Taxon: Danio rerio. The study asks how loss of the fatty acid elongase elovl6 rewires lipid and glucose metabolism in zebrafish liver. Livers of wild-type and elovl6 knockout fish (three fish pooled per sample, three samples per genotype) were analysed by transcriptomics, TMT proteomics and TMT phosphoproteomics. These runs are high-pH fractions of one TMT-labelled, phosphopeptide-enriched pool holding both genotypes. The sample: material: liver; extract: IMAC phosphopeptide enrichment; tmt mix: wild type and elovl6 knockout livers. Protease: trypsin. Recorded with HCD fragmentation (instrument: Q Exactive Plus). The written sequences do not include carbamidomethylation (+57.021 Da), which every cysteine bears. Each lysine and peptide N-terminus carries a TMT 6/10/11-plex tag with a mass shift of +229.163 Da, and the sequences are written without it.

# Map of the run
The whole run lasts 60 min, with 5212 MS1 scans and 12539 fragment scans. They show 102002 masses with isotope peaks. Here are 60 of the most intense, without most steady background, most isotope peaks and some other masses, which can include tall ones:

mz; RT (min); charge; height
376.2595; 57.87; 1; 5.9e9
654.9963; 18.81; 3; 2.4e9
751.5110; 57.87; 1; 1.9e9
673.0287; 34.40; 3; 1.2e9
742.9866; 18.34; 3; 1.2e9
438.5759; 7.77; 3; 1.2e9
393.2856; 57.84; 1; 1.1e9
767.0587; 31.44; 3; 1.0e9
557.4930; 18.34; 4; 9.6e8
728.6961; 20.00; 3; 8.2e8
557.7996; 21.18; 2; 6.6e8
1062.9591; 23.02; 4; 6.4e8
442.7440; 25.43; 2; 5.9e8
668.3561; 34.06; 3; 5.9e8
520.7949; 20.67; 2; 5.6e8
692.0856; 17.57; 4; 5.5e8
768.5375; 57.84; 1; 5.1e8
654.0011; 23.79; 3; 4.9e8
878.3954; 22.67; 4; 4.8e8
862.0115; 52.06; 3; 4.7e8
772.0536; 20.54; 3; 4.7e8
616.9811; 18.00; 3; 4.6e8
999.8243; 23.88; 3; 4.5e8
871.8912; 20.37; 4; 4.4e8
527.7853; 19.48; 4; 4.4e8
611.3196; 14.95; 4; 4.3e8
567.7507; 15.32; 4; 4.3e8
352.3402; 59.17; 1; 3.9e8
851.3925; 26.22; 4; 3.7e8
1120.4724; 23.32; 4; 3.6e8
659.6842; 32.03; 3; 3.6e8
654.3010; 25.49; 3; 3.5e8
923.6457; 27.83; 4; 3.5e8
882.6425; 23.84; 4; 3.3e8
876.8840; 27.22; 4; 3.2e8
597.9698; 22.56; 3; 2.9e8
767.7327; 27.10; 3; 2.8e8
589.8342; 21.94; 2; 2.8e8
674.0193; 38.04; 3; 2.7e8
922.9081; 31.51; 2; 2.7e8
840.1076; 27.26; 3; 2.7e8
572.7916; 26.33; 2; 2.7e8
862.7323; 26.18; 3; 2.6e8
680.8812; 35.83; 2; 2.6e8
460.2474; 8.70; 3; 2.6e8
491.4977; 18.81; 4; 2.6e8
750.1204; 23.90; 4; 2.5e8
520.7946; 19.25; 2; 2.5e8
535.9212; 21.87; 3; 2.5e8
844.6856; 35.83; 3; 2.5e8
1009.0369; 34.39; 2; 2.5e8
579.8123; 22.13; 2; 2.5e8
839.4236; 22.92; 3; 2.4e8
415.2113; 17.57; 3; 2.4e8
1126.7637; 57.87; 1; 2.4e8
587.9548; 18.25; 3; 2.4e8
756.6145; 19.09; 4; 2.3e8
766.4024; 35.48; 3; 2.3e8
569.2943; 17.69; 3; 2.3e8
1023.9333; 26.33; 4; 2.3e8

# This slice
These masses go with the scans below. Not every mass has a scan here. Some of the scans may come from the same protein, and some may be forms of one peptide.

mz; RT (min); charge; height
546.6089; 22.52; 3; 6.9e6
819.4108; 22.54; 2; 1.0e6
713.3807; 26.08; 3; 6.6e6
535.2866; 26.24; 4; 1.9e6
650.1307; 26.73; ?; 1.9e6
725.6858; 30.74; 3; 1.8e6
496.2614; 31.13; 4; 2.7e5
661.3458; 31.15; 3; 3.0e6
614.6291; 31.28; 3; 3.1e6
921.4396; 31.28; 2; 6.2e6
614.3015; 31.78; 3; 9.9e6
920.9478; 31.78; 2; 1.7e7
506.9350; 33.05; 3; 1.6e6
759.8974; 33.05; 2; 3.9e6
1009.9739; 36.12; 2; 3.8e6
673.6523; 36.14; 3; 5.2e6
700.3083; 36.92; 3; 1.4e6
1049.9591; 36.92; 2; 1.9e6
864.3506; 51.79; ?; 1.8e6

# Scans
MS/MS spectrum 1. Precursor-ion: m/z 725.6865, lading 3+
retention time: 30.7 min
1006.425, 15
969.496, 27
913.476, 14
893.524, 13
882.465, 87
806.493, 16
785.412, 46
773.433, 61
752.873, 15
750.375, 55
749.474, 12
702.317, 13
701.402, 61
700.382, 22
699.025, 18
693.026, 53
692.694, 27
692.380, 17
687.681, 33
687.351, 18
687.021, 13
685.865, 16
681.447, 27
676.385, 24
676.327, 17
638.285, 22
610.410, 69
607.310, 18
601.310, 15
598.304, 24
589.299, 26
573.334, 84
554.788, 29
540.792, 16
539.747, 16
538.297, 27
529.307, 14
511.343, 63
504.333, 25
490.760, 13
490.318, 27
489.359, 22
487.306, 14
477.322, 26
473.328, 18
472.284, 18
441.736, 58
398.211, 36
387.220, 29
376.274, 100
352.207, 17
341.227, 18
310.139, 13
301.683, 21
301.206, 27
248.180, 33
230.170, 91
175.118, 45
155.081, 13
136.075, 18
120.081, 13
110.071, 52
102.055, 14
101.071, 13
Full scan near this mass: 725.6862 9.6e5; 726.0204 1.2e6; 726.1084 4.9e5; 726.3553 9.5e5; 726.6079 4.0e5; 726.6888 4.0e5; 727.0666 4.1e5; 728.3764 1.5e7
Ion assignments: immonium Q 101.071, immonium F 120.081, immonium Y 136.075, y1 175.118, cleaved tag 230.170, b3-H3PO4^2 301.683, int. PPD 310.139, b4-H3PO4^2 352.207, y8^2 441.736, y4 472.284, b6-H3PO4^2 490.760, b6^2 539.747, b7-H3PO4^2 554.788, y5 573.334, b8-H3PO4^2 598.304, b8-H2O^2 638.285, precursor-H3PO4^3 693.026, b11-H3PO4^2 752.873, y7 785.412, y8 882.465, y9 969.496
First choice: RFS[Phospho]TYNQSPPDTPSLR (prob. 90%); alternatively RFST[Phospho]YNQSPPDTPSLR (prob. 10%)
These differ only in where the modification sits.
Protein: Rho family-interacting cell polarization regulator 1 isoform X1 (ripor1, A0A8M9PM75)

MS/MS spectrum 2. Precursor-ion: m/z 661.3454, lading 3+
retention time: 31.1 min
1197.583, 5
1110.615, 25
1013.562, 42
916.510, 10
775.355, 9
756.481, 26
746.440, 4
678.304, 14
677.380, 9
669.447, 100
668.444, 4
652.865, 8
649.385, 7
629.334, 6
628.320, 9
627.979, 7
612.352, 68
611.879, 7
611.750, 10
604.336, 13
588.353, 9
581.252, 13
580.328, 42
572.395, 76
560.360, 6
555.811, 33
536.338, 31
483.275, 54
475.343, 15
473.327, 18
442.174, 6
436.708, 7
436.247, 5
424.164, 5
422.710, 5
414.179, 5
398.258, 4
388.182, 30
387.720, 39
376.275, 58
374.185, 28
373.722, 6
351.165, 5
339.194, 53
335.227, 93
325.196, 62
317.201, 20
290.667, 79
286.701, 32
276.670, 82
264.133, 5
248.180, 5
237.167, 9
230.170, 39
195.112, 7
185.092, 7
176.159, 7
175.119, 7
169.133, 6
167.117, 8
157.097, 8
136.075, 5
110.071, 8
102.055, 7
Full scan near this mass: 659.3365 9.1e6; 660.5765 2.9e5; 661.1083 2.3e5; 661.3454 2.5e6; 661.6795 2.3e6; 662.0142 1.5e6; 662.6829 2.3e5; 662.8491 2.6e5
Ion assignments: int. SP-CO 157.097, int. PP-CO 167.117, int. SP 185.092, int. PP 195.112, cleaved tag 230.170, y3^2 286.701, b1 317.201, y4^2 335.227, y1 376.275, int. PPCS 442.174, y2 475.343, b3-H3PO4 483.275, y8^2 555.811, y3 572.395, b4-H3PO4 580.328, b3 581.252, y9^2 604.336, y10^2 652.865, y4 669.447, b5-H3PO4 677.380, b4 678.304, y5 756.481, b5 775.355, y6 916.510, y7 1013.562, y8 1110.615
First choice: SPS[Phospho]PPPPPCSPPVK (prob. 95%)
Protein: NFATC2-interacting protein (nfatc2ip, F1Q553)

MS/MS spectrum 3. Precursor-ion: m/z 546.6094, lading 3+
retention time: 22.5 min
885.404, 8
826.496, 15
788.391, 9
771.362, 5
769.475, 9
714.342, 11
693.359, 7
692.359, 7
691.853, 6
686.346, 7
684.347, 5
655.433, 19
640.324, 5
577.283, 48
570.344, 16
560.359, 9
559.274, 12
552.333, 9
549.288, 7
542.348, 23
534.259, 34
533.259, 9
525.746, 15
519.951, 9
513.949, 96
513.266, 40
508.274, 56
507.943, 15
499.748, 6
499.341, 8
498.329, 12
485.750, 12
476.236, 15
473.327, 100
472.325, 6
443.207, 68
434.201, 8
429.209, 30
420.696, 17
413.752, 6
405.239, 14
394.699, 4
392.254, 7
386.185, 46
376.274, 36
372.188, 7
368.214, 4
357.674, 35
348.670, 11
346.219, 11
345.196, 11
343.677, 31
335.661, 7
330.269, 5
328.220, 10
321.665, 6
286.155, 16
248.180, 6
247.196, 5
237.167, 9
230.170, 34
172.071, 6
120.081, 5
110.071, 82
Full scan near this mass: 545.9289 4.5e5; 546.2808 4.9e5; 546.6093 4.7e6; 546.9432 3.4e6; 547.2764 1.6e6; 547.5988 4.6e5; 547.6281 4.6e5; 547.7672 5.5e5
Ion assignments: immonium H 110.071, int. GN 172.071, cleaved tag 230.170, y2^2 237.167, y4-H3PO4^2 328.220, b1 345.196, b4-H2O^2 348.670, b4^2 357.674, y1 376.274, b5^2 386.185, y6-H3PO4^2 413.752, b6-H2O^2 434.201, b6^2 443.207, y2 473.327, b2 476.236, b7^2 499.748, precursor-H3PO4^3 513.949, b8-H3PO4^2 534.259, y3-H3PO4 542.348, a3 549.288, b3-H2O 559.274, b3 577.283, y3 640.324, y4-H3PO4 655.433, a4 686.346, b4 714.342, y5-H3PO4 769.475, b5 771.362, y6-H3PO4 826.496, b6 885.404
First choice: DMTHGNIS[Phospho]PK (prob. 99%)
Protein: phosphatidylinositol-3,4,5-trisphosphate 5-phosphatase (inpp5d, A0A8M9Q0J1)

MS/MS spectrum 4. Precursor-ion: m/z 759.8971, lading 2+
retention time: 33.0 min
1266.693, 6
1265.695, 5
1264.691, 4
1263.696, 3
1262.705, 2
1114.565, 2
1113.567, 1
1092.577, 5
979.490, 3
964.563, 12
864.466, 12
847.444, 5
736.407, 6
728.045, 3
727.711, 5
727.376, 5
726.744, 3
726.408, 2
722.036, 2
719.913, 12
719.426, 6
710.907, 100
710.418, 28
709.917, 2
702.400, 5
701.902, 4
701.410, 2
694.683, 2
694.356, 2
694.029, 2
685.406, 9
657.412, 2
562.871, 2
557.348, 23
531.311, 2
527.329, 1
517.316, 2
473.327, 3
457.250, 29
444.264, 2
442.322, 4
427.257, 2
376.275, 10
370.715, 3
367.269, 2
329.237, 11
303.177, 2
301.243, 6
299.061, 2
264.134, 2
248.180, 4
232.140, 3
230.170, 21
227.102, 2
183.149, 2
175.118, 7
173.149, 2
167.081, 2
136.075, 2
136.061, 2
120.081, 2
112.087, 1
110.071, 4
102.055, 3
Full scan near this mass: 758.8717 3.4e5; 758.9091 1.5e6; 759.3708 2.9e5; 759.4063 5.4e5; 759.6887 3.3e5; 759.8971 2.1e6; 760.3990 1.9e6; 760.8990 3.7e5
Ion assignments: immonium R-NH3 112.087, y1 175.118, cleaved tag 230.170, y2 232.140, a1 301.243, y3 303.177, b1 329.237, b2 442.322, y5 457.250, b3 557.348, a4 657.412, b4 685.406, precursor-H3PO4^2 710.907, y8-H3PO4 736.407, y9-H3PO4 864.466, b7-H3PO4 964.563, y10-H3PO4 979.490, y11-H3PO4 1092.577
First choice: VLDQPLS[Phospho]PGAGR (prob. 99%)
Protein: phosphatidylinositol-3,4,5-trisphosphate 5-phosphatase (inpp5d, A0A8M9Q0J1)

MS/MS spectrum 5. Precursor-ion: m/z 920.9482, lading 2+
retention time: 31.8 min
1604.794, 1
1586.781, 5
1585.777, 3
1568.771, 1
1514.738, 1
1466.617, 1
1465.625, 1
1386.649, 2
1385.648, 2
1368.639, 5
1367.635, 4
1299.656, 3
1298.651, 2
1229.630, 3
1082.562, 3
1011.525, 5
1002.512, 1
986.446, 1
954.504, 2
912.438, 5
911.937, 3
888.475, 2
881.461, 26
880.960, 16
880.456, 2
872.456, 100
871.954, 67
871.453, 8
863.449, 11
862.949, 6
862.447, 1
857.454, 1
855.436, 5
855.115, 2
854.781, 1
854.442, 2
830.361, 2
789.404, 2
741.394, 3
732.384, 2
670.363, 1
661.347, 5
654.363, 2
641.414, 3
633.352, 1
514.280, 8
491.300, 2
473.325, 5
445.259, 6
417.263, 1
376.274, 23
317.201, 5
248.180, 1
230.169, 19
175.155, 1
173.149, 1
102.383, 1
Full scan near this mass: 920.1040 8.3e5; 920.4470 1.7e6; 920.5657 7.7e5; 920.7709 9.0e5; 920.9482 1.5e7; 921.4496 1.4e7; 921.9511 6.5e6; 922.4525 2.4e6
Ion assignments: cleaved tag 230.169, b1 317.201, y1 376.274, a2 417.263, b2 445.259, y2 491.300, b3-H3PO4 514.280, y3 654.363, b4-H3PO4 661.347, b5-H3PO4 732.384, y4 741.394, b6-H3PO4 789.404, b5 830.361, y5 855.436, precursor-H3PO4^2 871.954, precursor-H3PO4^2 iso1 872.456, b7-H3PO4 888.475, precursor-H2O^2 911.937, precursor-NH3^2 912.438, y6 954.504, b7 986.446, b8-H3PO4 1002.512, y7 1011.525, y8 1082.562, y9 1229.630, y10-H3PO4 1298.651, y10-H3PO4 iso1 1299.656, b11-H3PO4 1367.635, b11-H3PO4 iso1 1368.639, b11 1465.625, b11 iso1 1466.617
First choice: SQS[Phospho]FAGVNSYDK (prob. 99%)
Protein: Rho family-interacting cell polarization regulator 1 isoform X1 (ripor1, A0A8M9PM75)

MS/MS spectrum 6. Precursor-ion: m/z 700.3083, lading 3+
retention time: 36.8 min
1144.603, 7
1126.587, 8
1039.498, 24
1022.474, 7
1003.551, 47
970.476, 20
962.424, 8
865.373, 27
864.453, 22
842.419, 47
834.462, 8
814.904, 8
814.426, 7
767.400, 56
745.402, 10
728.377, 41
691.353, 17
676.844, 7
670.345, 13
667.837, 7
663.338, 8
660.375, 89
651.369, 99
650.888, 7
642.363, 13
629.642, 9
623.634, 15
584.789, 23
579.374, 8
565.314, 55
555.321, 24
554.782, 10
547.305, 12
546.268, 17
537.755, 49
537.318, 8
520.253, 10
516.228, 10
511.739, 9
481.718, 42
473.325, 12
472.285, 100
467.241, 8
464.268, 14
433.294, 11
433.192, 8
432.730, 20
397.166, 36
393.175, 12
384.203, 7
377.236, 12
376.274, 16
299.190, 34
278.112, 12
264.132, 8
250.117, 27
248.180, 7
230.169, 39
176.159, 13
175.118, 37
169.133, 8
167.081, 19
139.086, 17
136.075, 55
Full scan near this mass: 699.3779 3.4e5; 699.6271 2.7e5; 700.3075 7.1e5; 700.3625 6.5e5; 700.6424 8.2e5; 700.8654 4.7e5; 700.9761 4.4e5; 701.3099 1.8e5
Ion assignments: immonium Y 136.075, y1 175.118, cleaved tag 230.169, int. YN-CO 250.117, int. YN 278.112, b1 377.236, y7-H3PO4^2 384.203, y8-H3PO4^2 432.730, y7^2 433.192, b2 464.268, y4 472.285, y8^2 481.718, y9-H3PO4^2 516.228, a3 537.318, b3-H2O 547.305, y5-H3PO4 555.321, b3 565.314, y6-H3PO4 670.345, b4 728.377, y7-H3PO4 767.400, a5 814.426, b5 842.419, y8-H3PO4 864.453, y7 865.373, y8 962.424, b6 970.476, b7-H3PO4 1039.498
First choice: FSTYNQS[Phospho]PPDT[Phospho]PSLR (prob. 99%)
Protein: Rho family-interacting cell polarization regulator 1 isoform X1 (ripor1, A0A8M9PM75)

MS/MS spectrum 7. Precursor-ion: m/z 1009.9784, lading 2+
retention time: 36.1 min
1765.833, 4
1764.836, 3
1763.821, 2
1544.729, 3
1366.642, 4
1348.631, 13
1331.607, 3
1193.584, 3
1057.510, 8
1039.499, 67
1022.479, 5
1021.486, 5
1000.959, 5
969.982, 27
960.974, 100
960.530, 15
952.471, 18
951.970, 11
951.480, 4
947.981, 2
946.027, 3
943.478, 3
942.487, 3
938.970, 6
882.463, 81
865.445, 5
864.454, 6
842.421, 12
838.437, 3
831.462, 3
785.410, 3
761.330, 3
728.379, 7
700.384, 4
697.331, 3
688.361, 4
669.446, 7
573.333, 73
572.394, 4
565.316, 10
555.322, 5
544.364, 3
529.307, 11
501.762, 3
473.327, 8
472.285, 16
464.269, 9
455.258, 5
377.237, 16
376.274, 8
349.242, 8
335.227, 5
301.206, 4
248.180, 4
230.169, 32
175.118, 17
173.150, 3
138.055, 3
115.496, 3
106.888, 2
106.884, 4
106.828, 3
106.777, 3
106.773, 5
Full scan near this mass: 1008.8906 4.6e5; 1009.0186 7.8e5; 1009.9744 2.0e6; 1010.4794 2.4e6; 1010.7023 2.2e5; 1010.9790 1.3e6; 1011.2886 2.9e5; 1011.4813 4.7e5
Compared with scan 6, this peptide measures about 79.96 Da lighter. The peaks in common include that scan's b1, b2, b3, b4, b5, y1 and y4. Moved by the same mass: scan 6's y7 to 785.410, y8 to 882.463.
Ion assignments: y1 175.118, cleaved tag 230.169, a1 349.242, b1 377.237, y4-NH3 455.258, b2 464.269, y4 472.285, y5-H2O 555.322, b3 565.316, y5 573.333, y6 688.361, a4 700.384, b4 728.379, y7 785.410, b5 842.421, y8-H2O 864.454, y8-NH3 865.445, y8 882.463, y9-H3PO4 951.480, b6-H2O 952.471, precursor-H3PO4^2 960.974, precursor-H2O^2 1000.959, b7-H3PO4 1039.499, y11-H3PO4 1193.584, b10-H3PO4 1348.631, y14-H3PO4 1544.729
First choice: FSTYNQS[Phospho]PPDTPSLR (prob. 99%)
Protein: Rho family-interacting cell polarization regulator 1 isoform X1 (ripor1, A0A8M9PM75)

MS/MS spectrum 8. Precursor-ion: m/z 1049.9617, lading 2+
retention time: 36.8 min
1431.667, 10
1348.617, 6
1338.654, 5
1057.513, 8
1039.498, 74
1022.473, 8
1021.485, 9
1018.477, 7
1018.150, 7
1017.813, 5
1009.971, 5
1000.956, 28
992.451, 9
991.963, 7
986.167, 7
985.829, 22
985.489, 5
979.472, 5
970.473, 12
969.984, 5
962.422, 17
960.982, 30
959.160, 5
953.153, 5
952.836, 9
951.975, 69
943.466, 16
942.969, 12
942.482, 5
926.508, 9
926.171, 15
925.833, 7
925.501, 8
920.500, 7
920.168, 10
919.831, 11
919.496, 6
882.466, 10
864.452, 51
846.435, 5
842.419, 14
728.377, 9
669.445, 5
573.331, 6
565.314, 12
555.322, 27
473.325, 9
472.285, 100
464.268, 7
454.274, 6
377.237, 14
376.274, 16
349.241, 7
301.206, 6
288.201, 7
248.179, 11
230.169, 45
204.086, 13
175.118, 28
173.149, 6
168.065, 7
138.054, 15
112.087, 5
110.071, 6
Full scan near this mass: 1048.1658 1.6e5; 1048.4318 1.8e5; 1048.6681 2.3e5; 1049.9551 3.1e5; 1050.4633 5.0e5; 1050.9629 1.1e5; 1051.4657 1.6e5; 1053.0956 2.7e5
The same neutral mass as scan 6, at another charge and at about the same time. Recurring here: scan 6's b2, b3, b4, b5, b6, y1, y4 and y8.
Ion assignments: immonium R-NH3 112.087, y1 175.118, cleaved tag 230.169, y2 288.201, a1 349.241, b1 377.237, y4-H2O 454.274, b2 464.268, y4 472.285, y5-H3PO4 555.322, b3 565.314, b4 728.377, b5 842.419, y8-H3PO4 864.452, a6 942.482, y8 962.422, b6 970.473, precursor-H3PO4^2 1000.956, b7-H3PO4 1039.498, b10-H3PO4 1348.617
First choice: FSTYNQS[Phospho]PPDT[Phospho]PSLR (prob. 95%)
Protein: Rho family-interacting cell polarization regulator 1 isoform X1 (ripor1, A0A8M9PM75)

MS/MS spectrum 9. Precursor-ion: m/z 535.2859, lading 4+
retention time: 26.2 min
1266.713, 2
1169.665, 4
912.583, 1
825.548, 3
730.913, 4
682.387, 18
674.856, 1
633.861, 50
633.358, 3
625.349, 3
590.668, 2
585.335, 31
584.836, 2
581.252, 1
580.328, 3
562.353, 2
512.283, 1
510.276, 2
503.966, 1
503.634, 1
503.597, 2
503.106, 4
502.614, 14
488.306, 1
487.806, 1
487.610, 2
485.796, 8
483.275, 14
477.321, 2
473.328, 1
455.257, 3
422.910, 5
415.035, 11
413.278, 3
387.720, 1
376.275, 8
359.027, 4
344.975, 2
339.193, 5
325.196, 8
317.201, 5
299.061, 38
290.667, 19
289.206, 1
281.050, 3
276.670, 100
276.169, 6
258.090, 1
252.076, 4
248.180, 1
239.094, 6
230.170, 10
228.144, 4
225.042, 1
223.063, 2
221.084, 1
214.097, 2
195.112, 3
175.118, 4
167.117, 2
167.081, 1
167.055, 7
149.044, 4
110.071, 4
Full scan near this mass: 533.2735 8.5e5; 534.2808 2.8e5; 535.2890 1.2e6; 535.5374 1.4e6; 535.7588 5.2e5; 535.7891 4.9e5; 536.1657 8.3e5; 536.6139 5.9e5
Compared with scan 2, the neutral mass is about 156.10 Da heavier. Shared peaks include scan 2's b1 and b3. Shifted by that mass, divided by the ion's charge: that scan's y4 to 825.548 (y5 here), y4^2 to 413.278 (y5^2 here), y5 to 912.583 (y6 here), y7 to 1169.665 (y8 here), y8 to 1266.713 (y9 here).
Ion assignments: y1 175.118, cleaved tag 230.170, a1 289.206, b1 317.201, y5^2 413.278, y9^3 422.910, y10^3 455.257, b3-H3PO4 483.275, y11^3 487.610, b4-H3PO4 580.328, b3 581.252, y8^2 585.335, y9-NH3^2 625.349, y9^2 633.861, y10^2 682.387, y11^2 730.913, y5 825.548, y6 912.583, y8 1169.665, y9 1266.713
First choice: SPS[Phospho]PPPPPCSPPVKR (prob. 98%)
Protein: NFATC2-interacting protein (nfatc2ip, F1Q553)

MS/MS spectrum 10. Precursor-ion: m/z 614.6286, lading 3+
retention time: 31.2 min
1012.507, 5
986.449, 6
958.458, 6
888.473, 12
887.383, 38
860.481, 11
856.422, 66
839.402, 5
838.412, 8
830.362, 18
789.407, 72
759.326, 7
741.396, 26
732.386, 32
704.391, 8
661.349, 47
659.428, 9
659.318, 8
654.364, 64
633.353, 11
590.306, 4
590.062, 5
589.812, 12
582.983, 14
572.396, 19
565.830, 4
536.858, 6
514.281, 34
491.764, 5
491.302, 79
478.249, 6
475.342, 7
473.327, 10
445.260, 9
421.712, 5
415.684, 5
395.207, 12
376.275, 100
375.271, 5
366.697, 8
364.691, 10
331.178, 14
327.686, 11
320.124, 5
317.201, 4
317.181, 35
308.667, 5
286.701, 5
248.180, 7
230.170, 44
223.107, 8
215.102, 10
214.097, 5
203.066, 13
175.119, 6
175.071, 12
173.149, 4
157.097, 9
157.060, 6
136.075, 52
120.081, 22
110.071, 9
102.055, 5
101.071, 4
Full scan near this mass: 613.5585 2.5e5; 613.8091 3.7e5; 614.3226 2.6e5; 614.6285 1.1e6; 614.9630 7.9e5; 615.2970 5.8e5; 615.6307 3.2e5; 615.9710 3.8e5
Compared with scan 5, the neutral mass is about 0.98 Da heavier. Recurring here: that scan's b1, b2, b5, b7, y1, y2, y3 and y4. Shifted by that mass: scan 5's y5 to 856.422, y7 to 1012.507.
Ion assignments: immonium Q 101.071, immonium F 120.081, immonium Y 136.075, int. GV 157.097, int. N[Deamidated]S-CO 175.071, int. N[Deamidated]S 203.066, int. VN[Deamidated] 215.102, cleaved tag 230.170, b1 317.201, y3^2 327.686, y1 376.275, b2 445.260, y6^2 478.249, y2 491.302, b3-H3PO4 514.281, y3 654.364, b4-H3PO4 661.349, b5-H3PO4 732.386, y4 741.396, b4 759.326, b6-H3PO4 789.407, b5 830.362, y5-H2O 838.412, y5-NH3 839.402, y5 856.422, b6 887.383, b7-H3PO4 888.473, a7 958.458, b7 986.449, y7 1012.507
First choice: SQS[Phospho]FAGVN[Deamidated]SYDK (prob. 90%)
Protein: Rho family-interacting cell polarization regulator 1 isoform X1 (ripor1, A0A8M9PM75)

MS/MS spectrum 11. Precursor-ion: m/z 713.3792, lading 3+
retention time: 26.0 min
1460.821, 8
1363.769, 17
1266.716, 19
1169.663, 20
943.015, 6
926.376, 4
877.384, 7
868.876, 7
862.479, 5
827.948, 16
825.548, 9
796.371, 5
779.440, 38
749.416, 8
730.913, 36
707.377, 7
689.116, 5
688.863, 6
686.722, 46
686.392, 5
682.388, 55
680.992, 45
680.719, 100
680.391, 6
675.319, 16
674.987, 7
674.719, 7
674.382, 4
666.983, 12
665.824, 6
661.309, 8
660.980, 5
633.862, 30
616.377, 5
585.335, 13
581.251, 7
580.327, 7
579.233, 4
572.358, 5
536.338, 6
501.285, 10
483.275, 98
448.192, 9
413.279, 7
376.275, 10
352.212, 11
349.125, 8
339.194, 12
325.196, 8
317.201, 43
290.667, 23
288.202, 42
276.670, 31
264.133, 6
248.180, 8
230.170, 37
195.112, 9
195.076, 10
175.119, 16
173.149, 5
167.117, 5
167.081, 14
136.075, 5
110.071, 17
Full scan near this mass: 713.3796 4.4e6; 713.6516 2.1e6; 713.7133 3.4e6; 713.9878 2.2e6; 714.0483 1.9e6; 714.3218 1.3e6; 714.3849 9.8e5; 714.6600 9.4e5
The same neutral mass as scan 9, at another charge and at about the same time. Recurring here: scan 9's y5, y5^2, y8, y8^2, y9, y9^2, y10^2 and y11^2.
Ion assignments: int. PP-CO 167.117, y1 175.119, int. PP 195.112, cleaved tag 230.170, b1 317.201, y5^2 413.279, b3-H3PO4 483.275, b4-H3PO4 580.327, b3 581.251, y8^2 585.335, y9^2 633.862, precursor-H3PO4^3 680.719, y10^2 682.388, precursor-H2O^3 707.377, y11^2 730.913, y12^2 779.440, y5 825.548, y14-H3PO4^2 862.479, y8 1169.663, y9 1266.716, y10 1363.769, y11 1460.821
First choice: SPS[Phospho]PPPPPCSPPVKR (prob. 99%)
Protein: NFATC2-interacting protein (nfatc2ip, F1Q553)

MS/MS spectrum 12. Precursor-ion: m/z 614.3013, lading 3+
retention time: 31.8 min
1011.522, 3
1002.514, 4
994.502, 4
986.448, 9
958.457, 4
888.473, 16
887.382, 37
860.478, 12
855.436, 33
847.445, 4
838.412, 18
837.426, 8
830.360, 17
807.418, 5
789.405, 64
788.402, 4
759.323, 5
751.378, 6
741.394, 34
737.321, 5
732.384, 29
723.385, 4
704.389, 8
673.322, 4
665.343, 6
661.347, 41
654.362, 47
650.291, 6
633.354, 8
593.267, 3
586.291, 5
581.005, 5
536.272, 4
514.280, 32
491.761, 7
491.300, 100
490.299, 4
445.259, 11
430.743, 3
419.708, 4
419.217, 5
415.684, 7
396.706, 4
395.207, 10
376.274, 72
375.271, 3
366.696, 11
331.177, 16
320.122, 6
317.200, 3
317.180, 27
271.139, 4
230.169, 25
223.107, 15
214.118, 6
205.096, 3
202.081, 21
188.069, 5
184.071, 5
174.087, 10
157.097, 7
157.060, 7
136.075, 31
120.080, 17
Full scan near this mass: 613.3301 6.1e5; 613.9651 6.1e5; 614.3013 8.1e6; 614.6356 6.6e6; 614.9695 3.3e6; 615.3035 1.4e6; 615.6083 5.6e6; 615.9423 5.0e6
Same neutral mass as scan 5, in a different charge state and at about the same time. Shared peaks include that scan's b5, b7, y1, y2, y3, y4, y5 and y7.
Ion assignments: immonium F 120.080, immonium Y 136.075, int. GV 157.097, int. NS-CO 174.087, int. NS-H2O 184.071, int. NS 202.081, int. VN 214.118, cleaved tag 230.169, int. GVN 271.139, b1 317.200, y1 376.274, y5-H2O^2 419.217, y5-NH3^2 419.708, b2 445.259, y2 491.300, b3-H3PO4 514.280, y3 654.362, b4-H3PO4 661.347, y4-H2O 723.385, b5-H3PO4 732.384, y4 741.394, b4 759.323, b6-H3PO4 789.405, b5 830.360, y5-H2O 837.426, y5-NH3 838.412, y5 855.436, b6 887.382, b7-H3PO4 888.473, a7 958.457, b7 986.448, y7-NH3 994.502, b8-H3PO4 1002.514, y7 1011.522
First choice: SQS[Phospho]FAGVNSYDK (prob. 99%)
Protein: Rho family-interacting cell polarization regulator 1 isoform X1 (ripor1, A0A8M9PM75)

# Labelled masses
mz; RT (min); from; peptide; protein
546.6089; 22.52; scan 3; DMTHGNIS[Phospho]PK; inpp5d
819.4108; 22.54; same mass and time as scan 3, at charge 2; DMTHGNIS[Phospho]PK; inpp5d
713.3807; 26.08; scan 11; SPS[Phospho]PPPPPCSPPVKR; nfatc2ip
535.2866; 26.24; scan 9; SPS[Phospho]PPPPPCSPPVKR; nfatc2ip
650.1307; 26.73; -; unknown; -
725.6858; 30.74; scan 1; RFS[Phospho]TYNQSPPDTPSLR (site uncertain); ripor1
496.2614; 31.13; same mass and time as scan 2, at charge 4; SPS[Phospho]PPPPPCSPPVK; nfatc2ip
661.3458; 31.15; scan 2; SPS[Phospho]PPPPPCSPPVK; nfatc2ip
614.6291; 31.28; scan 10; SQS[Phospho]FAGVN[Deamidated]SYDK; ripor1
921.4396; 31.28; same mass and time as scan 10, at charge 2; SQS[Phospho]FAGVN[Deamidated]SYDK; ripor1
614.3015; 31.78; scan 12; SQS[Phospho]FAGVNSYDK; ripor1
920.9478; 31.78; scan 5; SQS[Phospho]FAGVNSYDK; ripor1
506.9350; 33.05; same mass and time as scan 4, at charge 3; VLDQPLS[Phospho]PGAGR; inpp5d
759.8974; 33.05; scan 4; VLDQPLS[Phospho]PGAGR; inpp5d
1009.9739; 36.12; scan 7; FSTYNQS[Phospho]PPDTPSLR; ripor1
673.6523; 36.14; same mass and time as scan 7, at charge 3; FSTYNQS[Phospho]PPDTPSLR; ripor1
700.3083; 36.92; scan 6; FSTYNQS[Phospho]PPDT[Phospho]PSLR; ripor1
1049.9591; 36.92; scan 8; FSTYNQS[Phospho]PPDT[Phospho]PSLR; ripor1
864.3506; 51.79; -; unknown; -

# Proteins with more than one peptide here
- Scans 1, 5, 6, 7, 8, 10 and 12: 3 peptides of Rho family-interacting cell polarization regulator 1 isoform X1 (ripor1, A0A8M9PM75). These scans cover residues 47-58 and 365-380 of its 1158 residues.
- Scans 2, 9 and 11: 2 peptides of NFATC2-interacting protein (nfatc2ip, F1Q553). These scans cover residues 108-122 of its 353 residues.
- Scans 3 and 4: 2 peptides of phosphatidylinositol-3,4,5-trisphosphate 5-phosphatase (inpp5d, A0A8M9Q0J1). These scans cover residues 232-243 and 919-928 of its 1108 residues.